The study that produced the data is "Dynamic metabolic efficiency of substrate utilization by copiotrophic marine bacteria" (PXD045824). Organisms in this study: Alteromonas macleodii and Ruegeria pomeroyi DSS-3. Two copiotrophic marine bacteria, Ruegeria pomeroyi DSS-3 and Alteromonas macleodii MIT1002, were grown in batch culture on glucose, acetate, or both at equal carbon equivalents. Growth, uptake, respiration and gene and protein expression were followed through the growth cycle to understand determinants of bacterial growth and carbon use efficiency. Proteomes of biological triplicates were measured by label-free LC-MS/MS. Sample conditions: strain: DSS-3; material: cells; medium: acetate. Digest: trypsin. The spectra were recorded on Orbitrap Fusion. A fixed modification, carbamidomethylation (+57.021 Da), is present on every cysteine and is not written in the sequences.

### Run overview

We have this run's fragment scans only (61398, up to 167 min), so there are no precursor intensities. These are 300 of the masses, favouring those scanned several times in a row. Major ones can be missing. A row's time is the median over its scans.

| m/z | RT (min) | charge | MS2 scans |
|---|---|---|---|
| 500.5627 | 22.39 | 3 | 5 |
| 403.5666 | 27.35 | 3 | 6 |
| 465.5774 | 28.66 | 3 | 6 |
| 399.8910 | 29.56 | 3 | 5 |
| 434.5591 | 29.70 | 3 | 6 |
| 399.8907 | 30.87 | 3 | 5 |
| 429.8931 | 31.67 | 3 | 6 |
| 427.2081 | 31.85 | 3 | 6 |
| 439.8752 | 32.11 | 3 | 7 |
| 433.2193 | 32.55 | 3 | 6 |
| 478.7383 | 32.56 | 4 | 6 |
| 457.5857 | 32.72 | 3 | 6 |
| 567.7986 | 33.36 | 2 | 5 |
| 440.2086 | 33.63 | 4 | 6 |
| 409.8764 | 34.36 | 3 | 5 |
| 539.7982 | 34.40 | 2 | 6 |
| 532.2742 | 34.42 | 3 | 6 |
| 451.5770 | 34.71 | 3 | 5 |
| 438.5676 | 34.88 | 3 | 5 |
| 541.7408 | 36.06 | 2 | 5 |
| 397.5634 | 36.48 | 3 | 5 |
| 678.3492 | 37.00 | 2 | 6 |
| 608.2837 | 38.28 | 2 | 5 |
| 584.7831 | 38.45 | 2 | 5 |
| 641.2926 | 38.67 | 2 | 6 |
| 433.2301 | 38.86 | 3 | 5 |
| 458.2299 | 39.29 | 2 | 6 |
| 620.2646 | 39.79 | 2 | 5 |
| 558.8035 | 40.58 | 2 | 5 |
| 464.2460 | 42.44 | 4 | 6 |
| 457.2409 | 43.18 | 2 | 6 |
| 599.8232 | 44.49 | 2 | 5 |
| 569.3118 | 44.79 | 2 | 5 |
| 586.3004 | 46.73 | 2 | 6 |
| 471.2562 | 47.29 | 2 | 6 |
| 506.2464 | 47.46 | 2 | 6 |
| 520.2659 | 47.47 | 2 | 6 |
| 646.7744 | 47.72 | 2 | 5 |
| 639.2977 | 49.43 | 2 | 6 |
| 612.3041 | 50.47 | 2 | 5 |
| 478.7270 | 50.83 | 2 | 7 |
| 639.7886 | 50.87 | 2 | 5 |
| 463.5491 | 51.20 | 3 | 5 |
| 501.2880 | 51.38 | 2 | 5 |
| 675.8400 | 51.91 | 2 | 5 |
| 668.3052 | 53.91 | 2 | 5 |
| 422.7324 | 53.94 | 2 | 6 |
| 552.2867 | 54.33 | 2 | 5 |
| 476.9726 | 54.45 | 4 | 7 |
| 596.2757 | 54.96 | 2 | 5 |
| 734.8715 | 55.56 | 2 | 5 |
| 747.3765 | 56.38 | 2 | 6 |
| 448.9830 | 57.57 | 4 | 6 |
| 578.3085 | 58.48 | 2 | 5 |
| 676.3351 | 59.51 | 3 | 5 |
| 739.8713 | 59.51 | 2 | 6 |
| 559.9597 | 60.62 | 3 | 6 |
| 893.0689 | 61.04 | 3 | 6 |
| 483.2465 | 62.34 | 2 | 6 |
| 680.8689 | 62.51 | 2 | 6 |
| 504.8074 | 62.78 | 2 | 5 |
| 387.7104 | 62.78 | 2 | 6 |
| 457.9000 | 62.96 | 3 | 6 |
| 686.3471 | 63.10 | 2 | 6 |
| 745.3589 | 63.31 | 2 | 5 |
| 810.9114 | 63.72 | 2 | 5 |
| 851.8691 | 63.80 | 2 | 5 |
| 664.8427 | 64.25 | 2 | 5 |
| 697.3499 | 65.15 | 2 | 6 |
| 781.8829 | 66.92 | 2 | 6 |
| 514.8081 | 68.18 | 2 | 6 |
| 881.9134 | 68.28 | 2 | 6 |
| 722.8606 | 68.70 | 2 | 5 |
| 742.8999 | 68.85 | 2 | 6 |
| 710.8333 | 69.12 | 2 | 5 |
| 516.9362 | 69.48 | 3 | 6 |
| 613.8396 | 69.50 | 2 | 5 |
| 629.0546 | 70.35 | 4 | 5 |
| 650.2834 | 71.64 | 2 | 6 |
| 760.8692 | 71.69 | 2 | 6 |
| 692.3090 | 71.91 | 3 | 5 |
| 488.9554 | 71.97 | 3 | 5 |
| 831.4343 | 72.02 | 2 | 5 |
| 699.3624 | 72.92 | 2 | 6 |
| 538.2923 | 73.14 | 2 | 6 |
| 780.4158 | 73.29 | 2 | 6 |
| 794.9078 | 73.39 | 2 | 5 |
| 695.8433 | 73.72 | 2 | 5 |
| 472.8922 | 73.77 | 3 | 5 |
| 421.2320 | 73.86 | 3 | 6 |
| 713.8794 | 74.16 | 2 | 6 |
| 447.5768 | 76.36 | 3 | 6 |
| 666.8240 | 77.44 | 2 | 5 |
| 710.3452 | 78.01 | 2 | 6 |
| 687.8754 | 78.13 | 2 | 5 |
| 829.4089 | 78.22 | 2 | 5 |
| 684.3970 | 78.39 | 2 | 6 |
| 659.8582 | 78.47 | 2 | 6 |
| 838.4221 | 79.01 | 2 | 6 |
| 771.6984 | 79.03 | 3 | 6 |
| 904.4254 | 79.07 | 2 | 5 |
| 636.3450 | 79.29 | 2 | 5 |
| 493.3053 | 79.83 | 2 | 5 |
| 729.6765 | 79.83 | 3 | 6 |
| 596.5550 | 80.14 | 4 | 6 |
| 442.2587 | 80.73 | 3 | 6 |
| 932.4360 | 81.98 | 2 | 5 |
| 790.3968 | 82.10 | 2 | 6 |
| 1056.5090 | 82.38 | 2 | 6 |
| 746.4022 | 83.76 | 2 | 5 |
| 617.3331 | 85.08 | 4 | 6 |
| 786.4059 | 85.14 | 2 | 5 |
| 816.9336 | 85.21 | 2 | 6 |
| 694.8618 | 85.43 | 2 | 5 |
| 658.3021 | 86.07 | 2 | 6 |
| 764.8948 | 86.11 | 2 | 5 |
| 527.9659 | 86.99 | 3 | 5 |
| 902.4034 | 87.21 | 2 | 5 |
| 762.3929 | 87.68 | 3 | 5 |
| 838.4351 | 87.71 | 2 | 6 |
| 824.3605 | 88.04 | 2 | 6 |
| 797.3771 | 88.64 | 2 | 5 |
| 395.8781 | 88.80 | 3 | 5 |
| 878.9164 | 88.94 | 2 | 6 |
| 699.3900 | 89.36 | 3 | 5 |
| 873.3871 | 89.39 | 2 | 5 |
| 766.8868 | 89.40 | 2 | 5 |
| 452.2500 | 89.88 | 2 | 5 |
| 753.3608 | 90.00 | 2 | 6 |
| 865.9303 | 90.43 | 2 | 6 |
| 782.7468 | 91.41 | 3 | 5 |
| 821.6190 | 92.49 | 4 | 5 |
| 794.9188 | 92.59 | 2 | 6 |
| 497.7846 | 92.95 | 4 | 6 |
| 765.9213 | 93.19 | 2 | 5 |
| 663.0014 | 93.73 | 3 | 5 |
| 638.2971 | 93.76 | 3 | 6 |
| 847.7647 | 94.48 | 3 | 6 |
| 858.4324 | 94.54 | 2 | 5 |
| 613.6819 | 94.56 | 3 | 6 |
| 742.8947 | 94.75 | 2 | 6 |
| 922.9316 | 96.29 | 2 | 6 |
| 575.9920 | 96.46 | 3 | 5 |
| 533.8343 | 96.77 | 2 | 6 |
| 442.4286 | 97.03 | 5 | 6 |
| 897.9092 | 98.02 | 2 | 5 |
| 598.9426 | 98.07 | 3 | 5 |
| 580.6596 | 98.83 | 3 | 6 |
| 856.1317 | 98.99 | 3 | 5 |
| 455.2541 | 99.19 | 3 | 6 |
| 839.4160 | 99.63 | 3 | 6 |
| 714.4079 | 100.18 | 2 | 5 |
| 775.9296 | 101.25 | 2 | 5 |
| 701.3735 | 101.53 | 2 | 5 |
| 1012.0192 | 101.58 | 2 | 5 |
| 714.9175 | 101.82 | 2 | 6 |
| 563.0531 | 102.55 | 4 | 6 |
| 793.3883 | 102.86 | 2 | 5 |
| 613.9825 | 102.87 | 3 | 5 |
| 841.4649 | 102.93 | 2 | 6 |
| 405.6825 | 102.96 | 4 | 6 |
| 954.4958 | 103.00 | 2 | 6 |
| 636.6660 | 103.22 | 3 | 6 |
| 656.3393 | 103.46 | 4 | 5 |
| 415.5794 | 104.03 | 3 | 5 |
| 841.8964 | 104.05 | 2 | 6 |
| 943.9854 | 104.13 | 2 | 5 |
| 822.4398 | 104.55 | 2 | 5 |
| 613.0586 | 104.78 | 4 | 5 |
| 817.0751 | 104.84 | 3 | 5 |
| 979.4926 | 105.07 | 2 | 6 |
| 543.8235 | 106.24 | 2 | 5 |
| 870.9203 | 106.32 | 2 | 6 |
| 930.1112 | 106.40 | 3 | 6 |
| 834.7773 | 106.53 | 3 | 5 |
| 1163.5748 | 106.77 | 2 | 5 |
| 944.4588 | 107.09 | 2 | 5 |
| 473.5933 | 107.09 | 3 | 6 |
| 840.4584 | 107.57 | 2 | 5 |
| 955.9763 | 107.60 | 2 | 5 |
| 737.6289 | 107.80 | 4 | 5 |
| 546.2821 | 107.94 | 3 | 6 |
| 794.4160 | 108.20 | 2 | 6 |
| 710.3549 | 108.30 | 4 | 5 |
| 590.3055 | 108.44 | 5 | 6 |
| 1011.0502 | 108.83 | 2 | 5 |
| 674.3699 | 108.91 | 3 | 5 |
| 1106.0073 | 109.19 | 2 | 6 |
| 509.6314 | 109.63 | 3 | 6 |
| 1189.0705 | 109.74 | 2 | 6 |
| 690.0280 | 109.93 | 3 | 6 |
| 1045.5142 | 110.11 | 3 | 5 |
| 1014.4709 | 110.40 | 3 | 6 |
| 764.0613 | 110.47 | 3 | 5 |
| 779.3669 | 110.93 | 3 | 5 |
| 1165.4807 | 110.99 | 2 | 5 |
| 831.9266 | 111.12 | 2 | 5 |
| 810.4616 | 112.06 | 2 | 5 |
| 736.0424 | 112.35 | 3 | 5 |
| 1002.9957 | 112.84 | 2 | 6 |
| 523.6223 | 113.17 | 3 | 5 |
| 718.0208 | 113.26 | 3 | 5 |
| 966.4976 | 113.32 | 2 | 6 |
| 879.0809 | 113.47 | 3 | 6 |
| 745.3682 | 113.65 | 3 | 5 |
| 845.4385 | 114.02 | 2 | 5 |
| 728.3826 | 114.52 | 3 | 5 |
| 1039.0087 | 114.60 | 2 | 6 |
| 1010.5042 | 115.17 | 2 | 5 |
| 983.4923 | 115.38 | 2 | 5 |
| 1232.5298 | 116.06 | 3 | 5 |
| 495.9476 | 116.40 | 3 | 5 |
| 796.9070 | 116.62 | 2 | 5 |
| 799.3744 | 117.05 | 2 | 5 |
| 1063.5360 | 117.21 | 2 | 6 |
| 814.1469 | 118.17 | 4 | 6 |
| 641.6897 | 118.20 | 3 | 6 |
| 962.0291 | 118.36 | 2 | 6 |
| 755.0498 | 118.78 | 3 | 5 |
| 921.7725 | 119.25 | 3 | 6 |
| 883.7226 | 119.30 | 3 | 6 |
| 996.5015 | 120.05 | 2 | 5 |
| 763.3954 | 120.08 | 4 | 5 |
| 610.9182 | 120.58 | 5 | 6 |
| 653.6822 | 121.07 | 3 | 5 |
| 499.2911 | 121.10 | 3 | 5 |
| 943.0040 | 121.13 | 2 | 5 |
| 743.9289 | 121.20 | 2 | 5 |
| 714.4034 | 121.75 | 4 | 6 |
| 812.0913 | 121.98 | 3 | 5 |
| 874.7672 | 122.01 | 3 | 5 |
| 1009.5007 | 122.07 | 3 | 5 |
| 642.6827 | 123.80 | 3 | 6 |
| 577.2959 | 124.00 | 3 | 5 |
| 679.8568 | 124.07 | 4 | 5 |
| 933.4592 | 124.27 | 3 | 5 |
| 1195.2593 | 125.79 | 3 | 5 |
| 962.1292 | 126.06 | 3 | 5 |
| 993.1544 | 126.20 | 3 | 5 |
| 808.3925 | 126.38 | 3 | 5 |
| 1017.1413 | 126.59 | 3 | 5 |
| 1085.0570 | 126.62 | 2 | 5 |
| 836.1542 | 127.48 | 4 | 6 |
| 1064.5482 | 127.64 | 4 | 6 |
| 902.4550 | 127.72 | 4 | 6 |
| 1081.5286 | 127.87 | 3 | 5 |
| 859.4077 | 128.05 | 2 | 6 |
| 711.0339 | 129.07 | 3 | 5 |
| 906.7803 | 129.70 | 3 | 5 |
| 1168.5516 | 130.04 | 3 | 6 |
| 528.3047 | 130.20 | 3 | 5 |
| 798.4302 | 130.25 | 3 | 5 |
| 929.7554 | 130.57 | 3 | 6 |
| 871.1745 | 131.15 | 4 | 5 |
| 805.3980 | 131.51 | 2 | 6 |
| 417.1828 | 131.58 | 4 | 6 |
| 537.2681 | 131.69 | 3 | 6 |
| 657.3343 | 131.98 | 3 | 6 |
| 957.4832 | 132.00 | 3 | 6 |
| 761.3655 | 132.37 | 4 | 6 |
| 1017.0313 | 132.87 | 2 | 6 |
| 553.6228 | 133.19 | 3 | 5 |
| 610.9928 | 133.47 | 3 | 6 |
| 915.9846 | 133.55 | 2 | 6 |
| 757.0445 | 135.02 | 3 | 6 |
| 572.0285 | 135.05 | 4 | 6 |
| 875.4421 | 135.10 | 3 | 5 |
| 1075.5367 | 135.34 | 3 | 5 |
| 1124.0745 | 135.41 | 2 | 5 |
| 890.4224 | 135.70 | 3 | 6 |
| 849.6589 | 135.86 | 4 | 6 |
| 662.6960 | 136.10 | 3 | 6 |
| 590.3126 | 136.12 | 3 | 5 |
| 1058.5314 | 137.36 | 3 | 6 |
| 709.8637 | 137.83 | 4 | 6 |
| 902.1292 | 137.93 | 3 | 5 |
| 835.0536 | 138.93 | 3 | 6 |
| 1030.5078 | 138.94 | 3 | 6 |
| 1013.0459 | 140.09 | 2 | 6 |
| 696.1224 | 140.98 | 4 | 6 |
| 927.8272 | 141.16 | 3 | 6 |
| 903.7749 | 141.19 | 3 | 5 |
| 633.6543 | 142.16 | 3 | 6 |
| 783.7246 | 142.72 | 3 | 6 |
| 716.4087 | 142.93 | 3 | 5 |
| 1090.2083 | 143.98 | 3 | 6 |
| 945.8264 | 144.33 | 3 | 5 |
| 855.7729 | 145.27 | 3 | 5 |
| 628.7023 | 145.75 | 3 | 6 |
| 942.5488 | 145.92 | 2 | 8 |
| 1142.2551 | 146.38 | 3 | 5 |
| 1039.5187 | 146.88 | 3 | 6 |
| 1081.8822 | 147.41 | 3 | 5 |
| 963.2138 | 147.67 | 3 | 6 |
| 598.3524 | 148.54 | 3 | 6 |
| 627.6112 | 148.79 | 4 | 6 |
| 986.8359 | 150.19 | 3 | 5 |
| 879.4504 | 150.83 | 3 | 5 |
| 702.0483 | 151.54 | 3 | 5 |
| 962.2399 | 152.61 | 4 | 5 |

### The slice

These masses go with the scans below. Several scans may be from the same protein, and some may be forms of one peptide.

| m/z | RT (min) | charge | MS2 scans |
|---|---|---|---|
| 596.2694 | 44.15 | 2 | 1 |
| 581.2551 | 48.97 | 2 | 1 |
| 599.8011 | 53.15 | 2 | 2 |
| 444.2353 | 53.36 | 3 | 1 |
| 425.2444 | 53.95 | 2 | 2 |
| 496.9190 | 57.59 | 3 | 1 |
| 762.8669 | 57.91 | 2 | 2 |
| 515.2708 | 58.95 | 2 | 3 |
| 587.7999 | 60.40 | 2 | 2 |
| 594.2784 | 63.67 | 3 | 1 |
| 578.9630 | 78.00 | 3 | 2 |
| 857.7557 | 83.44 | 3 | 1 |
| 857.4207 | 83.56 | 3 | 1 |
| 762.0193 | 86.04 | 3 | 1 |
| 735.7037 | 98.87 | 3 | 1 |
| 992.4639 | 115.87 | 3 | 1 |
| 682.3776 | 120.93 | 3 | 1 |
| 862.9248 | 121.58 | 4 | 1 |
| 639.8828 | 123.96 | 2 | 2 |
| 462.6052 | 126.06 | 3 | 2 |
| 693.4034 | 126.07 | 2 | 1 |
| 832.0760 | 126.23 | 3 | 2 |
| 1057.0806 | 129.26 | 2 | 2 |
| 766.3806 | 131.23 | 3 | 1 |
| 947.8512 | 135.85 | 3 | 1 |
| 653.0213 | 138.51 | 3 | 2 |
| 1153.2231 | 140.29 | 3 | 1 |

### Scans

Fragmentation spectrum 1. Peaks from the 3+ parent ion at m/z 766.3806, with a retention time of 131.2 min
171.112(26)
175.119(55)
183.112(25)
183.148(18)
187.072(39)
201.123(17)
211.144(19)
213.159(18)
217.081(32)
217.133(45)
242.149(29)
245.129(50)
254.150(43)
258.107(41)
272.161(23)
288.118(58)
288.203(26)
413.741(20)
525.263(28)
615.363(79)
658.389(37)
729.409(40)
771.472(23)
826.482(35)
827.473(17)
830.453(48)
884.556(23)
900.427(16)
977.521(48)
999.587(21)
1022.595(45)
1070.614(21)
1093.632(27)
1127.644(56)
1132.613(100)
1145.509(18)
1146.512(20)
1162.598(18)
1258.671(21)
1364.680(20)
Call: GEAATLPFFSNGQFTNPMVLR
Confidence: fairly high
Source protein: 2-oxoglutarate dehydrogenase E1 component (SPO0585, Q5LVW0)
Assignments: y1 at 175.119, b2 at 187.072, b3 at 258.107, y2 at 288.203, b6-H2O at 525.263, y5 at 615.363, y6 at 729.409, y7 at 830.453, y8 at 977.521, y10 at 1162.598
Looks chimeric with: VAALLSGDVDFIAPVPPTDLKR/3 at m/z 765.43, with b2 at 171.112, b3 at 242.149, y7 at 826.482, y9 at 1022.595, y10 at 1093.632

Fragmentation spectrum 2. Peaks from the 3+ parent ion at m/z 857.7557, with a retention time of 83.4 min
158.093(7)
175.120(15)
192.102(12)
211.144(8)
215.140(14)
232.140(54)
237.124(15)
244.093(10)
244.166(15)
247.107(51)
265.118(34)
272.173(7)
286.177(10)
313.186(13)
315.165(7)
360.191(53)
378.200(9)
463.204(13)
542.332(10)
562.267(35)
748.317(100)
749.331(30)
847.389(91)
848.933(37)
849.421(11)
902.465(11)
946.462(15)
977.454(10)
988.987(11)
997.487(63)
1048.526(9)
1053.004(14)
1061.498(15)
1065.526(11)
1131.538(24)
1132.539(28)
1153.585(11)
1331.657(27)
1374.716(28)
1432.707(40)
Call: YTLAQPGNGHVTSINAVVGETNDGR with an M+1 precursor
Confidence: high
Source protein: Peptidase, T4 family (SPO3135, Q5LNR8)
Assignments: y1-NH3 at 158.093, y1 at 175.120, int. TL at 215.140, y2 at 232.140, a2 at 237.124, b2-H2O at 247.107, b2 at 265.118, int. TLA at 286.177, int. LAQ at 313.186, int. SIN at 315.165, b3-H2O at 360.191, b3 at 378.200, int. PGNGH at 463.204, y5 at 562.267, y7 at 748.317, y8 at 847.389, y9 at 946.462, y20-NH3++ at 988.987, y20++ at 997.487, y21-NH3++ at 1053.004, y21++ at 1061.498, y11 at 1131.538, y11 isotope at 1132.539, y23++ at 1153.585, y13 at 1331.657, y14 at 1432.707

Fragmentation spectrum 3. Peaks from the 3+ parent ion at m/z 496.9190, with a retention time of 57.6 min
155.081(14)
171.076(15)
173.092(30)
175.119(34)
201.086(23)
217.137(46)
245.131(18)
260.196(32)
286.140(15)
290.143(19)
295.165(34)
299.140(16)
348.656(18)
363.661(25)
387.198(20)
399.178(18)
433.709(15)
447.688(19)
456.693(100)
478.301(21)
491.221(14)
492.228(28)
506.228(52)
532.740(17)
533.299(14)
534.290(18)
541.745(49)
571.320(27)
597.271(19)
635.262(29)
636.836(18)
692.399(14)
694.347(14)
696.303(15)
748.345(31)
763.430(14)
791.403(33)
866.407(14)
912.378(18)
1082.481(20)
Call: TDSRHEADVAFIK
Confidence: high
Source protein: Biotin carboxyl carrier protein of acetyl-CoA carboxylase (accB, Q5LUP2)
Assignments: int. EA-CO at 173.092, int. EA at 201.086, y2 at 260.196, int. ADV at 286.140, b5++ at 299.140, b6++ at 363.661, b7++ at 399.178, b8-H2O++ at 447.688, b8++ at 456.693, y4 at 478.301, b9++ at 506.228, b10-H2O++ at 532.740, b10++ at 541.745, b5 at 597.271, y11++ at 636.836, y6 at 692.399, y12++ at 694.347, y7 at 763.430, b8 at 912.378, b10 at 1082.481

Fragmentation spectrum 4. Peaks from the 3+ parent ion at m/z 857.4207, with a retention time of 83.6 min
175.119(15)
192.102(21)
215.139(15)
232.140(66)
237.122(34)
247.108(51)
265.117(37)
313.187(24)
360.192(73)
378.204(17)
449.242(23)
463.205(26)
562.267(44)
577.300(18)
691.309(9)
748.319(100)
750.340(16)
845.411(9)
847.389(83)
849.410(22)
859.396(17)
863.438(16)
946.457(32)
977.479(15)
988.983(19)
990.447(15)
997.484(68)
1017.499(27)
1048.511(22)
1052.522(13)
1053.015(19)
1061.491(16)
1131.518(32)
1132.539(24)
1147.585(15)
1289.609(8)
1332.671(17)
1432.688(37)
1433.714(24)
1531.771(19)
Call: YTLAQPGNGHVTSINAVVGETNDGR
Confidence: high
Source protein: Peptidase, T4 family (SPO3135, Q5LNR8)
Assignments: y1 at 175.119, int. TL at 215.139, y2 at 232.140, a2 at 237.122, b2-H2O at 247.108, b2 at 265.117, int. LAQ at 313.187, b3-H2O at 360.192, b3 at 378.204, b4 at 449.242, int. PGNGH at 463.205, y5 at 562.267, b5 at 577.300, y6 at 691.309, y7 at 748.319, b8 at 845.411, y8 at 847.389, y17++ at 863.438, y9 at 946.457, y20-NH3++ at 988.983, y20++ at 997.484, y10 at 1017.499, y21-H2O++ at 1052.522, y21-NH3++ at 1053.015, y11 at 1131.518, y14 at 1432.688, y15 at 1531.771

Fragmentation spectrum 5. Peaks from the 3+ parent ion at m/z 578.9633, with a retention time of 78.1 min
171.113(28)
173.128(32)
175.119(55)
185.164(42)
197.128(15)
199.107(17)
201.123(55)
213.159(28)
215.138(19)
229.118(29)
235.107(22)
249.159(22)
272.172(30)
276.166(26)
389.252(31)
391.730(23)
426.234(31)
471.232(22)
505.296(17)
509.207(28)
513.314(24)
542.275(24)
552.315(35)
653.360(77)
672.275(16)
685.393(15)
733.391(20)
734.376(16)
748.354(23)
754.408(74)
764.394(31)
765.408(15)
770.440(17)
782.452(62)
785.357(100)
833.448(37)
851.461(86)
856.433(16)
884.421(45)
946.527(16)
Call: LYGHAGADVPTTYLTR
Confidence: high
Source protein: 2-oxoglutarate dehydrogenase E1 component (SPO0585, Q5LVW0)
Assignments: int. PT-CO at 171.113, y1 at 175.119, int. VP at 197.128, int. PT at 199.107, int. LT at 215.138, a2 at 249.159, y2 at 276.166, y3 at 389.252, y7++ at 426.234, b4 at 471.232, b5 at 542.275, y4 at 552.315, y5 at 653.360, y6 at 754.408, b8 at 785.357, y7-H2O at 833.448, y7 at 851.461, a9 at 856.433, b9 at 884.421

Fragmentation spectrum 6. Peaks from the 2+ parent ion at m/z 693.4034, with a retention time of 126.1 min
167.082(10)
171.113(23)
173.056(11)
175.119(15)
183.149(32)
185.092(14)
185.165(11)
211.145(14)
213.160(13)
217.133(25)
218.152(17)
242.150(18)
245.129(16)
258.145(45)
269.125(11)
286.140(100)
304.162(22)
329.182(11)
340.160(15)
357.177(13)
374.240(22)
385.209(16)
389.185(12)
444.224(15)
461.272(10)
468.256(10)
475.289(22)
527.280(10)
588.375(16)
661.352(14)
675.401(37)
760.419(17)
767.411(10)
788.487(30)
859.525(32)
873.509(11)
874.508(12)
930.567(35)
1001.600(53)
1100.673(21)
Call: DGIVAAALSLTGVAK
Confidence: high
Source protein: 2-oxoglutarate dehydrogenase E1 component (SPO0585, Q5LVW0)
Assignments: int. GI at 171.113, b2 at 173.056, int. IV-CO at 185.165, int. IV at 213.160, y2 at 218.152, int. VAA at 242.150, a3 at 258.145, b3 at 286.140, int. TGVA at 329.182, y4 at 374.240, b4 at 385.209, y5 at 475.289, b6 at 527.280, y6 at 588.375, y7 at 675.401, y8 at 788.487, y9 at 859.525, y10 at 930.567, y11 at 1001.600, y12 at 1100.673

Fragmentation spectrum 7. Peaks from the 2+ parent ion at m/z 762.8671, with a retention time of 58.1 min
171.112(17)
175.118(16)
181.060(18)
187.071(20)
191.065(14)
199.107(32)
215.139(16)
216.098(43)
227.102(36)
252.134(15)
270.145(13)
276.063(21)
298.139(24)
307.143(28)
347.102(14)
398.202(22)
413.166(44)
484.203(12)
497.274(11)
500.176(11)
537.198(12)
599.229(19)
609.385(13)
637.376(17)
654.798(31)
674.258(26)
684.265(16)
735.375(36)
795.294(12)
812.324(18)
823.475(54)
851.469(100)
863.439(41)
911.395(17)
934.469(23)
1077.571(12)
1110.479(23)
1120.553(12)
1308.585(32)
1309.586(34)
Call: VDGRPVAGVPEADADG
Confidence: low
Source protein: Peptidase, T4 family (SPO3135, Q5LNR8), if the peptide is right
Assignments: y2 at 191.065, y7 at 674.258, b8-NH3 at 735.375, a9 at 823.475, b9 at 851.469, b11 at 1077.571

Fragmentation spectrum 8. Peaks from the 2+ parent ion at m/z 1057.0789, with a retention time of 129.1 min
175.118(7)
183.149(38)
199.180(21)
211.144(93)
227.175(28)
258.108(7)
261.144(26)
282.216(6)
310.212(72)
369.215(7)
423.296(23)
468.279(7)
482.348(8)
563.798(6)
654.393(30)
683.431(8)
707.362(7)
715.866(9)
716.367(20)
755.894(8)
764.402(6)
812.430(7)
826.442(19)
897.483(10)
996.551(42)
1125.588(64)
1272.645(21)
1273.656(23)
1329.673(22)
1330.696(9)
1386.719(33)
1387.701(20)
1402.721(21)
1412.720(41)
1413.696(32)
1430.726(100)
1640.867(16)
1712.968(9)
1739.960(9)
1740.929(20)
Call: RILVGDGDAVEFGTPLVIIE
Confidence: high
Source protein: Biotin carboxyl carrier protein of acetyl-CoA carboxylase (accB, Q5LUP2)
Assignments: int. PL-CO at 183.149, int. IL-CO at 199.180, int. PL at 211.144, int. IL at 227.175, y2 at 261.144, int. PLV at 310.212, int. GTPL at 369.215, int. PLVI at 423.296, b4 at 482.348, b6 at 654.393, y6 at 683.431, b14-NH3++ at 707.362, b14++ at 715.866, b15-NH3++ at 755.894, b15++ at 764.402, b16-NH3++ at 812.430, b8 at 826.442, b9 at 897.483, b10 at 996.551, b11 at 1125.588, b12 at 1272.645, b12 isotope at 1273.656, b13 at 1329.673, y13 at 1402.721, b14-H2O at 1412.720, b14-NH3 at 1413.696, b14 at 1430.726, b16 at 1640.867, b17 at 1739.960

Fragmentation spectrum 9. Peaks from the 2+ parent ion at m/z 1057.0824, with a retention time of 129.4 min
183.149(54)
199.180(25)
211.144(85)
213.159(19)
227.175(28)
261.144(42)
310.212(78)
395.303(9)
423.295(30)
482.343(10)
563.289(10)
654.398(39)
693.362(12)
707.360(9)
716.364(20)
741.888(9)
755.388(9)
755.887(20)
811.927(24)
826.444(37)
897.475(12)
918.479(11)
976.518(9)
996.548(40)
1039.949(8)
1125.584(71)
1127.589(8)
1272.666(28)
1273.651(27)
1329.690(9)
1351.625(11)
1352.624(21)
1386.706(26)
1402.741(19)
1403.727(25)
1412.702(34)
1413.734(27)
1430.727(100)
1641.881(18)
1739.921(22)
Same precursor as scan 8 and at about the same time. Recurring here: scan 8's b9, b10, b11, b12, b13, b14, y2 and y13.
Call: RILVGDGDAVEFGTPLVIIE
Confidence: high
Source protein: Biotin carboxyl carrier protein of acetyl-CoA carboxylase (accB, Q5LUP2)
Assignments: int. PL-CO at 183.149, int. IL-CO at 199.180, int. PL at 211.144, int. LV at 213.159, int. IL at 227.175, y2 at 261.144, int. PLV at 310.212, int. PLVI at 423.295, b4 at 482.343, b11++ at 563.289, b6 at 654.398, b14-NH3++ at 707.360, b15-H2O++ at 755.388, b15-NH3++ at 755.887, b16-H2O++ at 811.927, b8 at 826.444, b9 at 897.475, b10 at 996.548, b11 at 1125.584, b12 at 1272.666, b13 at 1329.690, y13 at 1402.741, b14-H2O at 1412.702, b14 at 1430.727, b17 at 1739.921

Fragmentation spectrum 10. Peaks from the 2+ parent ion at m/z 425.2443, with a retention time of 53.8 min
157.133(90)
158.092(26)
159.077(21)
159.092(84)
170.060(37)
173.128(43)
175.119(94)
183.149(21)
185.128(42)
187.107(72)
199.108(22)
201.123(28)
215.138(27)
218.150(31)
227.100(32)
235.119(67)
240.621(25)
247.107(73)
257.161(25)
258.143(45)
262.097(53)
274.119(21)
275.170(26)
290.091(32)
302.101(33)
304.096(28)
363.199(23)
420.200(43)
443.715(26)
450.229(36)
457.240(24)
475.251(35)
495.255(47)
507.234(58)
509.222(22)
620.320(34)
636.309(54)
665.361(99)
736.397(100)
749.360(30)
Call: IAGLGYQK
Confidence: high
Source protein: 2-oxoglutarate dehydrogenase E1 component (SPO0585, Q5LVW0)
Assignments: a2 at 157.133, b2 at 185.128, y2-H2O at 257.161, y2-NH3 at 258.143, y2 at 275.170, y4 at 495.255, y6 at 665.361, y7 at 736.397

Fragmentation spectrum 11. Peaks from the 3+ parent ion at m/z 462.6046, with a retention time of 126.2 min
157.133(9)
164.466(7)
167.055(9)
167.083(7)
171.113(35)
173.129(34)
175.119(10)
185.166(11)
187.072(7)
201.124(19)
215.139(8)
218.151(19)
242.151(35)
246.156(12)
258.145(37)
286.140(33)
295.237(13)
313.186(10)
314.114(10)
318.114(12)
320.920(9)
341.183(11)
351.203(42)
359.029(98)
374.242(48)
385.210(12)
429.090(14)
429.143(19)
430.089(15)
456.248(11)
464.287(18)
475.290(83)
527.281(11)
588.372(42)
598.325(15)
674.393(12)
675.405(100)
The same neutral mass as scan 6, in a different charge state and at about the same time. Shared peaks include that scan's b3, b4, b6, y2, y4, y5, y6 and y7.
Call: DGIVAAALSLTGVAK
Confidence: high
Source protein: 2-oxoglutarate dehydrogenase E1 component (SPO0585, Q5LVW0)
Assignments: int. GI at 171.113, y2-NH3 at 201.124, int. LT at 215.139, y2 at 218.151, int. VAA at 242.151, a3 at 258.145, b3 at 286.140, int. VAAA at 313.186, y4 at 374.242, b4 at 385.210, b5 at 456.248, y5 at 475.290, b6 at 527.281, y6 at 588.372, b7 at 598.325, y7 at 675.405

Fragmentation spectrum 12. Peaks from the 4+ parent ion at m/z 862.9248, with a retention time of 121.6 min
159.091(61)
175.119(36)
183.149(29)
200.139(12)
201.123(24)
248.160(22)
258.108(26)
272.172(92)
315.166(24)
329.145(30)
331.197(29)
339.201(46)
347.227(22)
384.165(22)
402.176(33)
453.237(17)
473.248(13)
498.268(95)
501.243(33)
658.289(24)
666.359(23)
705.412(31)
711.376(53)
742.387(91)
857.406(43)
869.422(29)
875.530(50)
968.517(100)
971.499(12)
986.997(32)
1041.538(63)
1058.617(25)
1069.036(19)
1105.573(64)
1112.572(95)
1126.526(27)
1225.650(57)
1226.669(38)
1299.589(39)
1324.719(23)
Call: no peptide assigned
Several fragments fit a peptide of similar m/z: WSQVIAALDPAGWSPK/2 at m/z 863.46, with y3 at 331.197, b3 at 402.176, b4 at 501.243, y7 at 742.387, y10 at 1041.538, y11 at 1112.572, y12 at 1225.650, y13 at 1324.719

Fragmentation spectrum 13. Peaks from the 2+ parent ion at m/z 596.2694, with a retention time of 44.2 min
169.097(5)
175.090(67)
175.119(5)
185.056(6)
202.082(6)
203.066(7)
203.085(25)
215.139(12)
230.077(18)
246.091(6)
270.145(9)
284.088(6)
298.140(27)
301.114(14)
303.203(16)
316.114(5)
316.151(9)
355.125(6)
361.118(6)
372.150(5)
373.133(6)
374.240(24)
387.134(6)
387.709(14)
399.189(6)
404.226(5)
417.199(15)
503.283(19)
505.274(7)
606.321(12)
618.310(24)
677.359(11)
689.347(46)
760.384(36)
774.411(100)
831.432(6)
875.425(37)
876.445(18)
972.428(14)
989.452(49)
Call: AMNDAADEAGVK
Confidence: high
Source protein: Sec-independent protein translocase protein TatB (tatB, Q5LQ14)
Assignments: a2 at 175.090, int. ND-CO at 202.082, b2 at 203.085, int. ND at 230.077, int. MN at 246.091, int. NDA at 301.114, y3 at 303.203, int. ADE at 316.114, int. MND at 361.118, int. NDAA at 372.150, int. DAAD at 373.133, y4 at 374.240, y5 at 503.283, y6 at 618.310, y7 at 689.347, y8 at 760.384, y10-NH3 at 972.428, y10 at 989.452
Looks chimeric with: DSITPATTGATR/2 at m/z 595.80, with y1 at 175.119, b2 at 203.066, b3 at 316.151, y4 at 404.226, b4 at 417.199, y5 at 505.274, y6 at 606.321, y7 at 677.359, y8 at 774.411

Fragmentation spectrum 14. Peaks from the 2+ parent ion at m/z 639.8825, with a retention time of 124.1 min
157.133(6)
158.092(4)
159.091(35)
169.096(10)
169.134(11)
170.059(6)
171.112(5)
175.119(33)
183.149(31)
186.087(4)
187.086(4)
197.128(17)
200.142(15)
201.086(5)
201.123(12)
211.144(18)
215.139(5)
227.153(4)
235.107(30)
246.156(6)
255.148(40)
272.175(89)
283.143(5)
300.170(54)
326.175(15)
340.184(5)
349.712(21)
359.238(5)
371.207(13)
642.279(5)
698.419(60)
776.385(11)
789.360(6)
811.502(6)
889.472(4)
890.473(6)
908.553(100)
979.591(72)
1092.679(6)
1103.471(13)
Call: WLAPLPIEALR
Confidence: high
Source protein: 2-oxoglutarate dehydrogenase E1 component (SPO0585, Q5LVW0)
Assignments: y1-NH3 at 158.092, imm. W at 159.091, int. AP at 169.096, y1 at 175.119, int. PL-CO at 183.149, int. EA at 201.086, int. PL at 211.144, a2 at 272.175, b2 at 300.170, int. PIE at 340.184, y6++ at 349.712, y3 at 359.238, b3 at 371.207, y6 at 698.419, y7 at 811.502, y8 at 908.553, y9 at 979.591, y10 at 1092.679

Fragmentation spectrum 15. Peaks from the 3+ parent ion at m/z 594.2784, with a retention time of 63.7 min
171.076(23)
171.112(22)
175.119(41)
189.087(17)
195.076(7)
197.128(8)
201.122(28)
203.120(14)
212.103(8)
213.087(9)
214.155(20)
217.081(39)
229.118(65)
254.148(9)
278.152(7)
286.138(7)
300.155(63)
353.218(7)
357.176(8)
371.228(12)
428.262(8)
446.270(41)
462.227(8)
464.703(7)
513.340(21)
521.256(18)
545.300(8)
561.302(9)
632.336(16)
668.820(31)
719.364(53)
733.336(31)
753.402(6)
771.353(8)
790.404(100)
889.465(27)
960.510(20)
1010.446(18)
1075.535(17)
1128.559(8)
Call: TDLDPTKYNPDSETGK
Confidence: fairly high
Source protein: Sec-independent protein translocase protein TatB (tatB, Q5LQ14)
Assignments: a2 at 189.087, b2 at 217.081, y5 at 521.256, y12++ at 668.820, y7 at 733.336, y9 at 1010.446
Looks chimeric with: IDAVASAVASER/2 at m/z 594.81, with y1 at 175.119, b2 at 229.118, b3 at 300.155, y4 at 462.227, y5 at 561.302, y6 at 632.336, y7 at 719.364, y8 at 790.404, y10 at 960.510, y11 at 1075.535

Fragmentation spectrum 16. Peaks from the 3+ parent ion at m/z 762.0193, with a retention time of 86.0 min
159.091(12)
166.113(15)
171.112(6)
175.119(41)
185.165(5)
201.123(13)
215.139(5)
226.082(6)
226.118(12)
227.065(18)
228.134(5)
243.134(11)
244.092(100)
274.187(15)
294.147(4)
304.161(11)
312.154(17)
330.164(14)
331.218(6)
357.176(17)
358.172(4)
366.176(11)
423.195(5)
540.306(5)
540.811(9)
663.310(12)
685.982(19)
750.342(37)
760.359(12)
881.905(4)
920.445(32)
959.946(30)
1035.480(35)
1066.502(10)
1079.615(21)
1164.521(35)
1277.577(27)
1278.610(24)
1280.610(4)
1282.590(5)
Call: DLHGVQDGGWMTPYPSPDRR
Confidence: fairly high
Source protein: 2-oxoglutarate dehydrogenase E1 component (SPO0585, Q5LVW0)
Assignments: imm. W at 159.091, y2++ at 166.113, y1 at 175.119, a2 at 201.123, y2 at 331.218, b3 at 366.176, b4 at 423.195, y18+++ at 685.982, y13++ at 760.359, y15++ at 881.905, y17++ at 959.946

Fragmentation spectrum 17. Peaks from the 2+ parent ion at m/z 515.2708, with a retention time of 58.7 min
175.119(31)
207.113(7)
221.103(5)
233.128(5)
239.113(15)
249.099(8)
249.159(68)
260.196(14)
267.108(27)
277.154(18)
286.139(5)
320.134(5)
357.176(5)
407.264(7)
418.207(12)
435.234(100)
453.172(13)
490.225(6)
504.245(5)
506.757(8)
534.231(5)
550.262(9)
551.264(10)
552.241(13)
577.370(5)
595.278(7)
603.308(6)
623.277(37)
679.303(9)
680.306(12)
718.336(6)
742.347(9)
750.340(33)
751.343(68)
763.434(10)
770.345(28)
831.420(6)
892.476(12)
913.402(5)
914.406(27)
Relative to scan 3, the neutral mass is about 459.21 Da lighter. Recurring here: that scan's y2 and y7. Shifted by that mass: scan 3's b8 to 453.172 (b4 here), b10 to 623.277 (b6 here).
Call: HEADVAFIK
Confidence: high
Source protein: Biotin carboxyl carrier protein of acetyl-CoA carboxylase (accB, Q5LUP2)
Assignments: a2 at 239.113, b2-H2O at 249.099, y2 at 260.196, b2 at 267.108, int. ADV at 286.139, b3-H2O at 320.134, int. ADVA at 357.176, y3 at 407.264, b4 at 453.172, precursor-NH3++ at 506.757, b5-H2O at 534.231, b5 at 552.241, y5 at 577.370, a6 at 595.278, b6 at 623.277, a7 at 742.347, y7 at 763.434, b7 at 770.345, y8 at 892.476
Looks chimeric with: LYAEDPYR/2 at m/z 513.75, with y1 at 175.119, b2 at 277.154, y3 at 435.234, y4 at 550.262, y5 at 679.303, y6 at 750.340, y7 at 913.402

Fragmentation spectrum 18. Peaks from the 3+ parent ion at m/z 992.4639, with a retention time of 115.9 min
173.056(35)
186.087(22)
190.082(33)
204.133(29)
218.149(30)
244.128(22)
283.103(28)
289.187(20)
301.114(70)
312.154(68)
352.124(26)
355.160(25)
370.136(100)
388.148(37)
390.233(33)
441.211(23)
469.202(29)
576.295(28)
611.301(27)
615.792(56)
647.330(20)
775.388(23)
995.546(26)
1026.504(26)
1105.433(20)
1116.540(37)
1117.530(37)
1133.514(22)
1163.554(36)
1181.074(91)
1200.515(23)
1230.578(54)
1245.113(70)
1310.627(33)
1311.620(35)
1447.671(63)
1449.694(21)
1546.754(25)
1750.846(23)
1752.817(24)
Call: DGQSVGAPVDLADGFVHFSTAEQAGETAAK
Confidence: fairly high
Source protein: DUF952 domain-containing protein (SPO2905, Q5LPE3)
Assignments: b2 at 173.056, int. GQ at 186.087, y2 at 218.149, int. SVG at 244.128, b3-H2O at 283.103, y3 at 289.187, b3 at 301.114, int. PVD at 312.154, b4-H2O at 370.136, b4 at 388.148, y4 at 390.233, b5-H2O at 469.202, y6 at 576.295, int. PVDLAD at 611.301, y7 at 647.330, y8 at 775.388, y12 at 1163.554, y23++ at 1181.074, y25++ at 1245.113, y13 at 1310.627, y13 isotope at 1311.620, y14 at 1447.671, y15 at 1546.754, y17 at 1750.846

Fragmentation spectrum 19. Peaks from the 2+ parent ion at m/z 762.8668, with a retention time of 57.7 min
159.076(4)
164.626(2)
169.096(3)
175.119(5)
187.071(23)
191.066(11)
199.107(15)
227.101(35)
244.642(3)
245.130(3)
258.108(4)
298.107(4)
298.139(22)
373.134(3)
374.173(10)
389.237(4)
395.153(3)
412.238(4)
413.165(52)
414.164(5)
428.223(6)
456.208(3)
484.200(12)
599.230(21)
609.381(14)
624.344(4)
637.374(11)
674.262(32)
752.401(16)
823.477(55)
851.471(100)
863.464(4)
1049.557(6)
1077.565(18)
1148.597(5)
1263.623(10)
Call: VDGRPVAGVPEADADG
Confidence: high
Source protein: Peptidase, T4 family (SPO3135, Q5LNR8)
Assignments: y2 at 191.066, int. ADA at 258.108, int. PEA at 298.139, int. ADAD at 373.134, int. PEAD at 413.165, b4 at 428.223, int. PEADA at 484.200, int. PEADAD at 599.230, b6 at 624.344, y7 at 674.262, b8 at 752.401, a9 at 823.477, b9 at 851.471, b11 at 1077.565, b12 at 1148.597, b13 at 1263.623

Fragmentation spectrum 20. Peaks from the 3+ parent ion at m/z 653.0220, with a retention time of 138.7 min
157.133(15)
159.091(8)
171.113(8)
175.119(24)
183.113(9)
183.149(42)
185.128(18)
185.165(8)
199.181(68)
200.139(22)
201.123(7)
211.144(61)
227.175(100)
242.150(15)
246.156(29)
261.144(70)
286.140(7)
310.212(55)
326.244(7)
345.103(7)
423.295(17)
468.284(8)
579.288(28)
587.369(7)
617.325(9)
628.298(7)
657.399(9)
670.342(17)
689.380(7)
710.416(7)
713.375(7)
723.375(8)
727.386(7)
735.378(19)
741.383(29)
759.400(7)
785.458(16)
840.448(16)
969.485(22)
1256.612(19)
Against scan 8, this peptide measures about 156.10 Da lighter. The peaks in common include that scan's y2. Moved by the same mass: scan 8's b4 to 326.244 (b3 here), b8 to 670.342 (b7 here), b9 to 741.383 (b8 here), b10 to 840.448 (b9 here), b11 to 969.485 (b10 here).
Call: ILVGDGDAVEFGTPLVIIE
Confidence: fairly high
Source protein: Biotin carboxyl carrier protein of acetyl-CoA carboxylase (accB, Q5LUP2)
Assignments: int. AV at 171.113, int. PL-CO at 183.149, a2 at 199.181, int. PL at 211.144, b2 at 227.175, y2 at 261.144, int. DAV at 286.140, int. PLV at 310.212, b3 at 326.244, int. GDGD at 345.103, int. PLVI at 423.295, b7 at 670.342, b8 at 741.383, b9 at 840.448, b10 at 969.485, b13-H2O at 1256.612

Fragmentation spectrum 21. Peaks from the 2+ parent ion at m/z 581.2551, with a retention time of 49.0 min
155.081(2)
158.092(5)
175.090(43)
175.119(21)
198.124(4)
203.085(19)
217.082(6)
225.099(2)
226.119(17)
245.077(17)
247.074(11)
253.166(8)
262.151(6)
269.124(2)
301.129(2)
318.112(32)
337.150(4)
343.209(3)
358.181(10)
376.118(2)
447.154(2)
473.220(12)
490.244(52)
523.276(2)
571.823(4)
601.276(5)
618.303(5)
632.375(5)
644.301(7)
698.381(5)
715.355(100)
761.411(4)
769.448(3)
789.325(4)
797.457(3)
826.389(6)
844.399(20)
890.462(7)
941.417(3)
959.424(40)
Call: AMDEPQPMSR
Confidence: high
Source protein: 2-oxoglutarate dehydrogenase E1 component (SPO0585, Q5LVW0)
Assignments: y1-NH3 at 158.092, a2 at 175.090, y1 at 175.119, int. PQ-CO at 198.124, b2 at 203.085, int. DE-CO at 217.082, int. PQ at 226.119, int. DE at 245.077, int. MD at 247.074, y2 at 262.151, b3 at 318.112, y6++ at 358.181, int. MDE at 376.118, b4 at 447.154, y4-NH3 at 473.220, y4 at 490.244, y5-NH3 at 601.276, y5 at 618.303, y6 at 715.355, y7-H2O at 826.389, y7 at 844.399, y8-H2O at 941.417, y8 at 959.424
Looks chimeric with: LREEGLVSTR/2 at m/z 580.33, with y6 at 632.375, b6 at 698.381, y7 at 761.411, y8 at 890.462

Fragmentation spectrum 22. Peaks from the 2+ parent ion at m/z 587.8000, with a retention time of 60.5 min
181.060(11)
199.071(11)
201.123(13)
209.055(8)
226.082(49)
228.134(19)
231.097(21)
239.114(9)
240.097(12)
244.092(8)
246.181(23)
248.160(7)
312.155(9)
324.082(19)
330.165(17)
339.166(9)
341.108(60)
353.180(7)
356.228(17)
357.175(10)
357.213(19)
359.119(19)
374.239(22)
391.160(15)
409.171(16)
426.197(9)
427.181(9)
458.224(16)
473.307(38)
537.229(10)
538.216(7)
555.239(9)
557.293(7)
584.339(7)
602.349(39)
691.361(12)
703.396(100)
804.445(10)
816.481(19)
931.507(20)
Call: ENDLTEVQVK
Confidence: high
Source protein: Biotin carboxyl carrier protein of acetyl-CoA carboxylase (accB, Q5LUP2)
Assignments: b2-H2O at 226.082, int. VQ at 228.134, int. TE at 231.097, b2 at 244.092, y2 at 246.181, int. DLT-H2O at 312.155, int. DLT at 330.165, int. EVQ-H2O at 339.166, b3-H2O at 341.108, y3-H2O at 356.228, int. EVQ at 357.175, y3-NH3 at 357.213, b3 at 359.119, y3 at 374.239, int. TEVQ at 458.224, y4 at 473.307, b5-H2O at 555.239, y5-H2O at 584.339, y5 at 602.349, y6 at 703.396, y7 at 816.481, y8 at 931.507

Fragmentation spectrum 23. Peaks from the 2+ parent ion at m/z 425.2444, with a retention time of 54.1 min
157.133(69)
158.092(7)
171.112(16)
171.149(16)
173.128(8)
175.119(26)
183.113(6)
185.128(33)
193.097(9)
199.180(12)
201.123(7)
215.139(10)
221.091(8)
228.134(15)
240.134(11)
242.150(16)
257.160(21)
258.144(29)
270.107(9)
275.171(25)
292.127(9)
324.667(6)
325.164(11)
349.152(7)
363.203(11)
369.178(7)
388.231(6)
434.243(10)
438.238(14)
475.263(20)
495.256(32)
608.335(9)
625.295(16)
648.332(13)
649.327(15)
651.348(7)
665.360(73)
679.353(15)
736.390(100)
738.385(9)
Same precursor as scan 10 and at about the same time. Recurring here: that scan's b2, y2, y4, y6 and y7.
Call: IAGLGYQK
Confidence: high
Source protein: 2-oxoglutarate dehydrogenase E1 component (SPO0585, Q5LVW0)
Assignments: a2 at 157.133, int. GL at 171.112, b2 at 185.128, int. GY-CO at 193.097, int. GY at 221.091, int. GLG at 228.134, b3 at 242.150, y2-H2O at 257.160, y2-NH3 at 258.144, y2 at 275.171, int. YQ at 292.127, y6-NH3++ at 324.667, int. GYQ at 349.152, y3 at 438.238, y4 at 495.256, y5 at 608.335, y6-NH3 at 648.332, y6 at 665.360, y7 at 736.390

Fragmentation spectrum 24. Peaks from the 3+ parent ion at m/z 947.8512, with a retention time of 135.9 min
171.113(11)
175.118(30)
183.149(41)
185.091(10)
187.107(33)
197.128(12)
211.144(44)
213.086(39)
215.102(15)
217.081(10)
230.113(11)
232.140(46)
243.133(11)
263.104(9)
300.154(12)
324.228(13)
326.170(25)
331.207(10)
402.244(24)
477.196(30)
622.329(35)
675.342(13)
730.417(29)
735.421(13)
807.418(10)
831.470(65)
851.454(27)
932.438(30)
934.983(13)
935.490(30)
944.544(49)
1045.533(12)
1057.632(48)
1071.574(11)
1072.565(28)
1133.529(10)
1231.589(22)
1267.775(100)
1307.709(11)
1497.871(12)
Call: FAGATQVQELGEIETPILLTNTLAVGR
Confidence: high
Source protein: Peptidase, T4 family (SPO3135, Q5LNR8)
Assignments: int. LG at 171.113, y1 at 175.118, int. PI-CO at 183.149, int. PI at 211.144, int. TQ at 230.113, y2 at 232.140, int. EL at 243.133, int. ELG at 300.154, int. PIL at 324.228, y3 at 331.207, y4 at 402.244, b7 at 675.342, y7 at 730.417, y8 at 831.470, b9 at 932.438, y9 at 944.544, b10 at 1045.533, y10 at 1057.632, b12 at 1231.589, y12 at 1267.775, y14 at 1497.871

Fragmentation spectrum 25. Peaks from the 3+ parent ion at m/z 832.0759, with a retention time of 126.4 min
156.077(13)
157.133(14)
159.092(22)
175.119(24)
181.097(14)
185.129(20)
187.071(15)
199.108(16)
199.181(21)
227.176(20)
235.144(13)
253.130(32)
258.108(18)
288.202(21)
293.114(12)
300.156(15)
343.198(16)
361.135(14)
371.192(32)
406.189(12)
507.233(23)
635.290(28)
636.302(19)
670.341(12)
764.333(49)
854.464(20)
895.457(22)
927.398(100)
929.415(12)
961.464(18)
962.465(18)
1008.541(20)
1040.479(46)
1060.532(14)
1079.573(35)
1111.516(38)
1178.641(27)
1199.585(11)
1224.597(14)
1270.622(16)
Call: LLAEDGALASEEALAIYEQTCAR
Confidence: high
Source protein: 2-oxoglutarate dehydrogenase E1 component (SPO0585, Q5LVW0)
Assignments: y1 at 175.119, a2 at 199.181, b2 at 227.176, int. EQ at 258.108, int. YE at 293.114, int. ALAS at 343.198, y3 at 406.189, y4 at 507.233, y5 at 635.290, b7 at 670.341, y6 at 764.333, b9 at 854.464, y7 at 927.398, y8 at 1040.479, y9 at 1111.516, b12 at 1199.585, y10 at 1224.597, b13 at 1270.622
Looks chimeric with: LAGEIVALFDSNALTK/2 at m/z 831.46, with b2 at 185.129, b4 at 371.192, y8 at 895.457, y9 at 1008.541, y10 at 1079.573, y11 at 1178.641

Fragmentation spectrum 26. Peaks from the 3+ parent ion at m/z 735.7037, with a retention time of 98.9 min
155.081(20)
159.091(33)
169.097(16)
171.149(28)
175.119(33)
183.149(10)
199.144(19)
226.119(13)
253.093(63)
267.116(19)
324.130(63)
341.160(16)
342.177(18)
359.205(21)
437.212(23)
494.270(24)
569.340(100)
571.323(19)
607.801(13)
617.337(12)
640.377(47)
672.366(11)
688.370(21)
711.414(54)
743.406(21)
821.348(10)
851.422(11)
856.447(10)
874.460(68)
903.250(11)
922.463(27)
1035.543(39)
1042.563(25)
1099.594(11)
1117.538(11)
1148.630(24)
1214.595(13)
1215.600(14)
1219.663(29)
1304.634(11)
Call: VVAEDCFIATGPAYAAPLPSR
Confidence: fairly high
Source protein: 2-oxoglutarate dehydrogenase E1 component (SPO0585, Q5LVW0)
Assignments: a2 at 171.149, y1 at 175.119, b2 at 199.144, int. GPA at 226.119, y3-NH3 at 342.177, y3 at 359.205, y5 at 569.340, y6 at 640.377, y7 at 711.414, b7 at 821.348, y10 at 1042.563, y11 at 1099.594
Looks chimeric with: DHAIIAEIDGYVR/2 at m/z 736.38, with b2 at 253.093, b3 at 324.130, b4 at 437.212, y4 at 494.270, y7 at 851.422, y8 at 922.463, y9 at 1035.543, y10 at 1148.630, y11 at 1219.663

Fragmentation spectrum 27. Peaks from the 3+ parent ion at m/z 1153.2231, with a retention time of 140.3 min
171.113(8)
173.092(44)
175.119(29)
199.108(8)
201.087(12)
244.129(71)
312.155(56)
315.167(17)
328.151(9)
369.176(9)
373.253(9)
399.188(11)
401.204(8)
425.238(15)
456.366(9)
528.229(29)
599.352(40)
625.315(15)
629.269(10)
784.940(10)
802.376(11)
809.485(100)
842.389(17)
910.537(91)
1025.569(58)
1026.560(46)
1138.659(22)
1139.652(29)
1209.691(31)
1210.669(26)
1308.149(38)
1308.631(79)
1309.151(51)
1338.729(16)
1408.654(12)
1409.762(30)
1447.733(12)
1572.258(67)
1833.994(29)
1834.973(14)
Call: no confident match

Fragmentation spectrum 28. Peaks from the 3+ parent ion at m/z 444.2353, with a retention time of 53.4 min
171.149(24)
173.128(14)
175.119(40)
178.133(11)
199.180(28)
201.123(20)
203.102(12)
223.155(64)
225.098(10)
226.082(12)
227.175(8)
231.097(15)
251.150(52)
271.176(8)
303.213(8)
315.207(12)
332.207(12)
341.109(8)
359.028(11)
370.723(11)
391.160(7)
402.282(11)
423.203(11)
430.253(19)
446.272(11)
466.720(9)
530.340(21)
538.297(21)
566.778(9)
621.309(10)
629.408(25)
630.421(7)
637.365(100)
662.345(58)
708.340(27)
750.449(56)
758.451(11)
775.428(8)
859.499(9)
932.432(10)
Compared with scan 22, this peptide measures about 156.10 Da heavier. Moved by the same mass: that scan's y2 to 402.282 (y3 here), y3 to 530.340 (y4 here), y4 to 629.408 (y5 here), y5 to 758.451 (y6 here), y6 to 859.499 (y7 here).
Call: ENDLTEVQVKR
Confidence: high
Source protein: Biotin carboxyl carrier protein of acetyl-CoA carboxylase (accB, Q5LUP2)
Assignments: y1 at 175.119, b2-H2O at 226.082, y2 at 303.213, y5++ at 315.207, b3-H2O at 341.109, y6-H2O++ at 370.723, y3 at 402.282, y7++ at 430.253, y4 at 530.340, y5 at 629.408, y6 at 758.451, y7 at 859.499

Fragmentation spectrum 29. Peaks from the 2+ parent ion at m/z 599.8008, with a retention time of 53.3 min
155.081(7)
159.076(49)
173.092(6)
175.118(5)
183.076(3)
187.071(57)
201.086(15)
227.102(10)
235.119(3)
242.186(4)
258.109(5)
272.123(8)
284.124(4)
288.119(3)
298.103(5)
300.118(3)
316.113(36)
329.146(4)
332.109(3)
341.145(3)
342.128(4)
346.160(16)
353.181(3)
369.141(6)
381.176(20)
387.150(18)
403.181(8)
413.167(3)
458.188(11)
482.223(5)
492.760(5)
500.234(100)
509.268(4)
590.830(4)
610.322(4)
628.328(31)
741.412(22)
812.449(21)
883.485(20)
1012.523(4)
Call: DAEAALKPGPET
Confidence: high
Source protein: Sec-independent protein translocase protein TatB (tatB, Q5LQ14)
Assignments: int. PG at 155.081, a2 at 159.076, int. AE-CO at 173.092, int. AE-H2O at 183.076, b2 at 187.071, int. AE at 201.086, int. PE at 227.102, int. LK at 242.186, int. AEA at 272.123, int. GPE at 284.124, a3 at 288.119, b3-H2O at 298.103, b3 at 316.113, y3 at 346.160, b4-H2O at 369.141, int. PGPE at 381.176, b4 at 387.150, y4 at 403.181, b5 at 458.188, y5-H2O at 482.223, y5 at 500.234, y6-H2O at 610.322, y6 at 628.328, y7 at 741.412, y8 at 812.449, y9 at 883.485, y10 at 1012.523

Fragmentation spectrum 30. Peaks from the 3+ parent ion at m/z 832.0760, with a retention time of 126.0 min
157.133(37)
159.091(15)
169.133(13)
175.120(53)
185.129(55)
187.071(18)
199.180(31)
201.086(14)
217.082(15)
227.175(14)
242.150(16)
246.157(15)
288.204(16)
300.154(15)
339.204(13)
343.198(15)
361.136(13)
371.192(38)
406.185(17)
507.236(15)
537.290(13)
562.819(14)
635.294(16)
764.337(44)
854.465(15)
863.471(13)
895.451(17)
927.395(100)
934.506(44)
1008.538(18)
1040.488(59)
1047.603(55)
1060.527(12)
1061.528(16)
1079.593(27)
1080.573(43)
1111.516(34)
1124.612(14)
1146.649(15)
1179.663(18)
The same precursor as scan 25 and at about the same time. Shared peaks include that scan's y1, y3, y4, y5, y6, y7, y8 and y9.
Call: LLAEDGALASEEALAIYEQTCAR
Confidence: high
Source protein: 2-oxoglutarate dehydrogenase E1 component (SPO0585, Q5LVW0)
Assignments: y1 at 175.120, a2 at 199.180, int. AE at 201.086, int. SE at 217.082, b2 at 227.175, y2 at 246.157, int. ALAS at 343.198, y3 at 406.185, y4 at 507.236, y5 at 635.294, y6 at 764.337, b9 at 854.465, y7 at 927.395, y8 at 1040.488, y9 at 1111.516
Looks chimeric with: LAGEIVALFDSNALTK/2 at m/z 831.46, with b2 at 185.129, b3 at 242.150, b4 at 371.192, y8 at 895.451, y9 at 1008.538

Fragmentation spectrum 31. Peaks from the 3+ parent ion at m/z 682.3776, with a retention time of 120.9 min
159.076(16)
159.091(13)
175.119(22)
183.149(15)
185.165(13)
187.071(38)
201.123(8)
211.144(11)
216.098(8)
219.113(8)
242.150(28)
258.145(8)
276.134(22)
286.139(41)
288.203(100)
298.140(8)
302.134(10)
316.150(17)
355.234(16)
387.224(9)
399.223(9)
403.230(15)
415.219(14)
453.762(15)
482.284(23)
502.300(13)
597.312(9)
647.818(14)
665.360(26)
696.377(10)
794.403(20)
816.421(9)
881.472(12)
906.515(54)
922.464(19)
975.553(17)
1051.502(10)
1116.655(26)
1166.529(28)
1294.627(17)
Call: LSDVLWSQPLPLVDGIHR
Confidence: high
Source protein: DUF952 domain-containing protein (SPO2905, Q5LPE3)
Assignments: imm. W at 159.091, y1 at 175.119, b2 at 201.123, b3-H2O at 298.140, int. SDV at 302.134, b3 at 316.150, a4 at 387.224, b4 at 415.219, y8++ at 453.762, y4 at 482.284, y5 at 597.312, y6 at 696.377, y8 at 906.515, y10 at 1116.655
Looks chimeric with: DAVLQLIKDEGAEYVDIR/3 at m/z 683.03, with b2 at 187.071, b3 at 286.139, y2 at 288.203, b4 at 399.223, y3 at 403.230, y4 at 502.300, y5 at 665.360, y6 at 794.403, y8 at 922.464, y9 at 1051.502, y10 at 1166.529, y11 at 1294.627

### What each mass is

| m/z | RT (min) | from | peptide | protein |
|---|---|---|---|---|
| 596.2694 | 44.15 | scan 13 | AMNDAADEAGVK | tatB |
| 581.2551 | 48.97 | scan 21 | AMDEPQPMSR | 2-oxoglutarate dehydrogenase E1 component (Q5LVW0) |
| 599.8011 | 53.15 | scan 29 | DAEAALKPGPET | tatB |
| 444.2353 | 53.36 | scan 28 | ENDLTEVQVKR | accB |
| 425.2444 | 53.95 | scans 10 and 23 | IAGLGYQK | 2-oxoglutarate dehydrogenase E1 component (Q5LVW0) |
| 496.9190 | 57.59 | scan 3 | TDSRHEADVAFIK | accB |
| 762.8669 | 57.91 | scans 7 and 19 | VDGRPVAGVPEADADG | Peptidase, T4 family (Q5LNR8) |
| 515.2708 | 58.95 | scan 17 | HEADVAFIK | accB |
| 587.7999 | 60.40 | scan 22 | ENDLTEVQVK | accB |
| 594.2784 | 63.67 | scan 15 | TDLDPTKYNPDSETGK | tatB |
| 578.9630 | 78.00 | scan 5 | LYGHAGADVPTTYLTR | 2-oxoglutarate dehydrogenase E1 component (Q5LVW0) |
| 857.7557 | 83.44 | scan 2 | YTLAQPGNGHVTSINAVVGETNDGR with an M+1 precursor | Peptidase, T4 family (Q5LNR8) |
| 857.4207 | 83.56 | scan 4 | YTLAQPGNGHVTSINAVVGETNDGR | Peptidase, T4 family (Q5LNR8) |
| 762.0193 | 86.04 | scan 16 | DLHGVQDGGWMTPYPSPDRR | 2-oxoglutarate dehydrogenase E1 component (Q5LVW0) |
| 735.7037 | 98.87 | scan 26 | VVAEDCFIATGPAYAAPLPSR | 2-oxoglutarate dehydrogenase E1 component (Q5LVW0) |
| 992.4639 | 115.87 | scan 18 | DGQSVGAPVDLADGFVHFSTAEQAGETAAK | DUF952 domain-containing protein (Q5LPE3) |
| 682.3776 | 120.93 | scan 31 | LSDVLWSQPLPLVDGIHR | DUF952 domain-containing protein (Q5LPE3) |
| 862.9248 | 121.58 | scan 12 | unassigned | - |
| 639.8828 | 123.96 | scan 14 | WLAPLPIEALR | 2-oxoglutarate dehydrogenase E1 component (Q5LVW0) |
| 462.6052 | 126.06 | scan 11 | DGIVAAALSLTGVAK | 2-oxoglutarate dehydrogenase E1 component (Q5LVW0) |
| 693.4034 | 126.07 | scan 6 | DGIVAAALSLTGVAK | 2-oxoglutarate dehydrogenase E1 component (Q5LVW0) |
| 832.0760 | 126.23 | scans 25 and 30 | LLAEDGALASEEALAIYEQTCAR | 2-oxoglutarate dehydrogenase E1 component (Q5LVW0) |
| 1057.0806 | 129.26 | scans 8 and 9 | RILVGDGDAVEFGTPLVIIE | accB |
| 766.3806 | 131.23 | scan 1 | GEAATLPFFSNGQFTNPMVLR | 2-oxoglutarate dehydrogenase E1 component (Q5LVW0) |
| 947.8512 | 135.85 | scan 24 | FAGATQVQELGEIETPILLTNTLAVGR | Peptidase, T4 family (Q5LNR8) |
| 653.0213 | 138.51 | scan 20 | ILVGDGDAVEFGTPLVIIE | accB |
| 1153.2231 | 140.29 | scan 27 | unassigned | - |

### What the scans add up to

- Scans 1, 5, 6, 10, 11, 14, 16, 21, 23, 25, 26 and 30: 9 peptides of 2-oxoglutarate dehydrogenase E1 component (SPO0585, Q5LVW0). These scans cover residues 292-307, 325-347, 399-408, 496-524, 587-606, 654-664 and 705-740 of its 740 residues.
- Scans 2, 4, 19 and 24: 3 peptides of Peptidase, T4 family (SPO3135, Q5LNR8). These scans cover residues 73-99, 107-131 and 203-218 of its 320 residues. Scan 7 may belong here too.
- Scans 3, 8, 9, 17, 20, 22 and 28: 6 peptides of Biotin carboxyl carrier protein of acetyl-CoA carboxylase (accB, Q5LUP2). These scans cover residues 2-14, 22-32 and 145-164 of its 164 residues.
- Scans 13, 15 and 29: 3 peptides of Sec-independent protein translocase protein TatB (tatB, Q5LQ14). These scans cover residues 49-60, 89-104 and 141-152 of its 152 residues.
- Scans 18 and 31: 2 peptides of DUF952 domain-containing protein (SPO2905, Q5LPE3). These scans cover residues 18-47 and 89-106 of its 112 residues.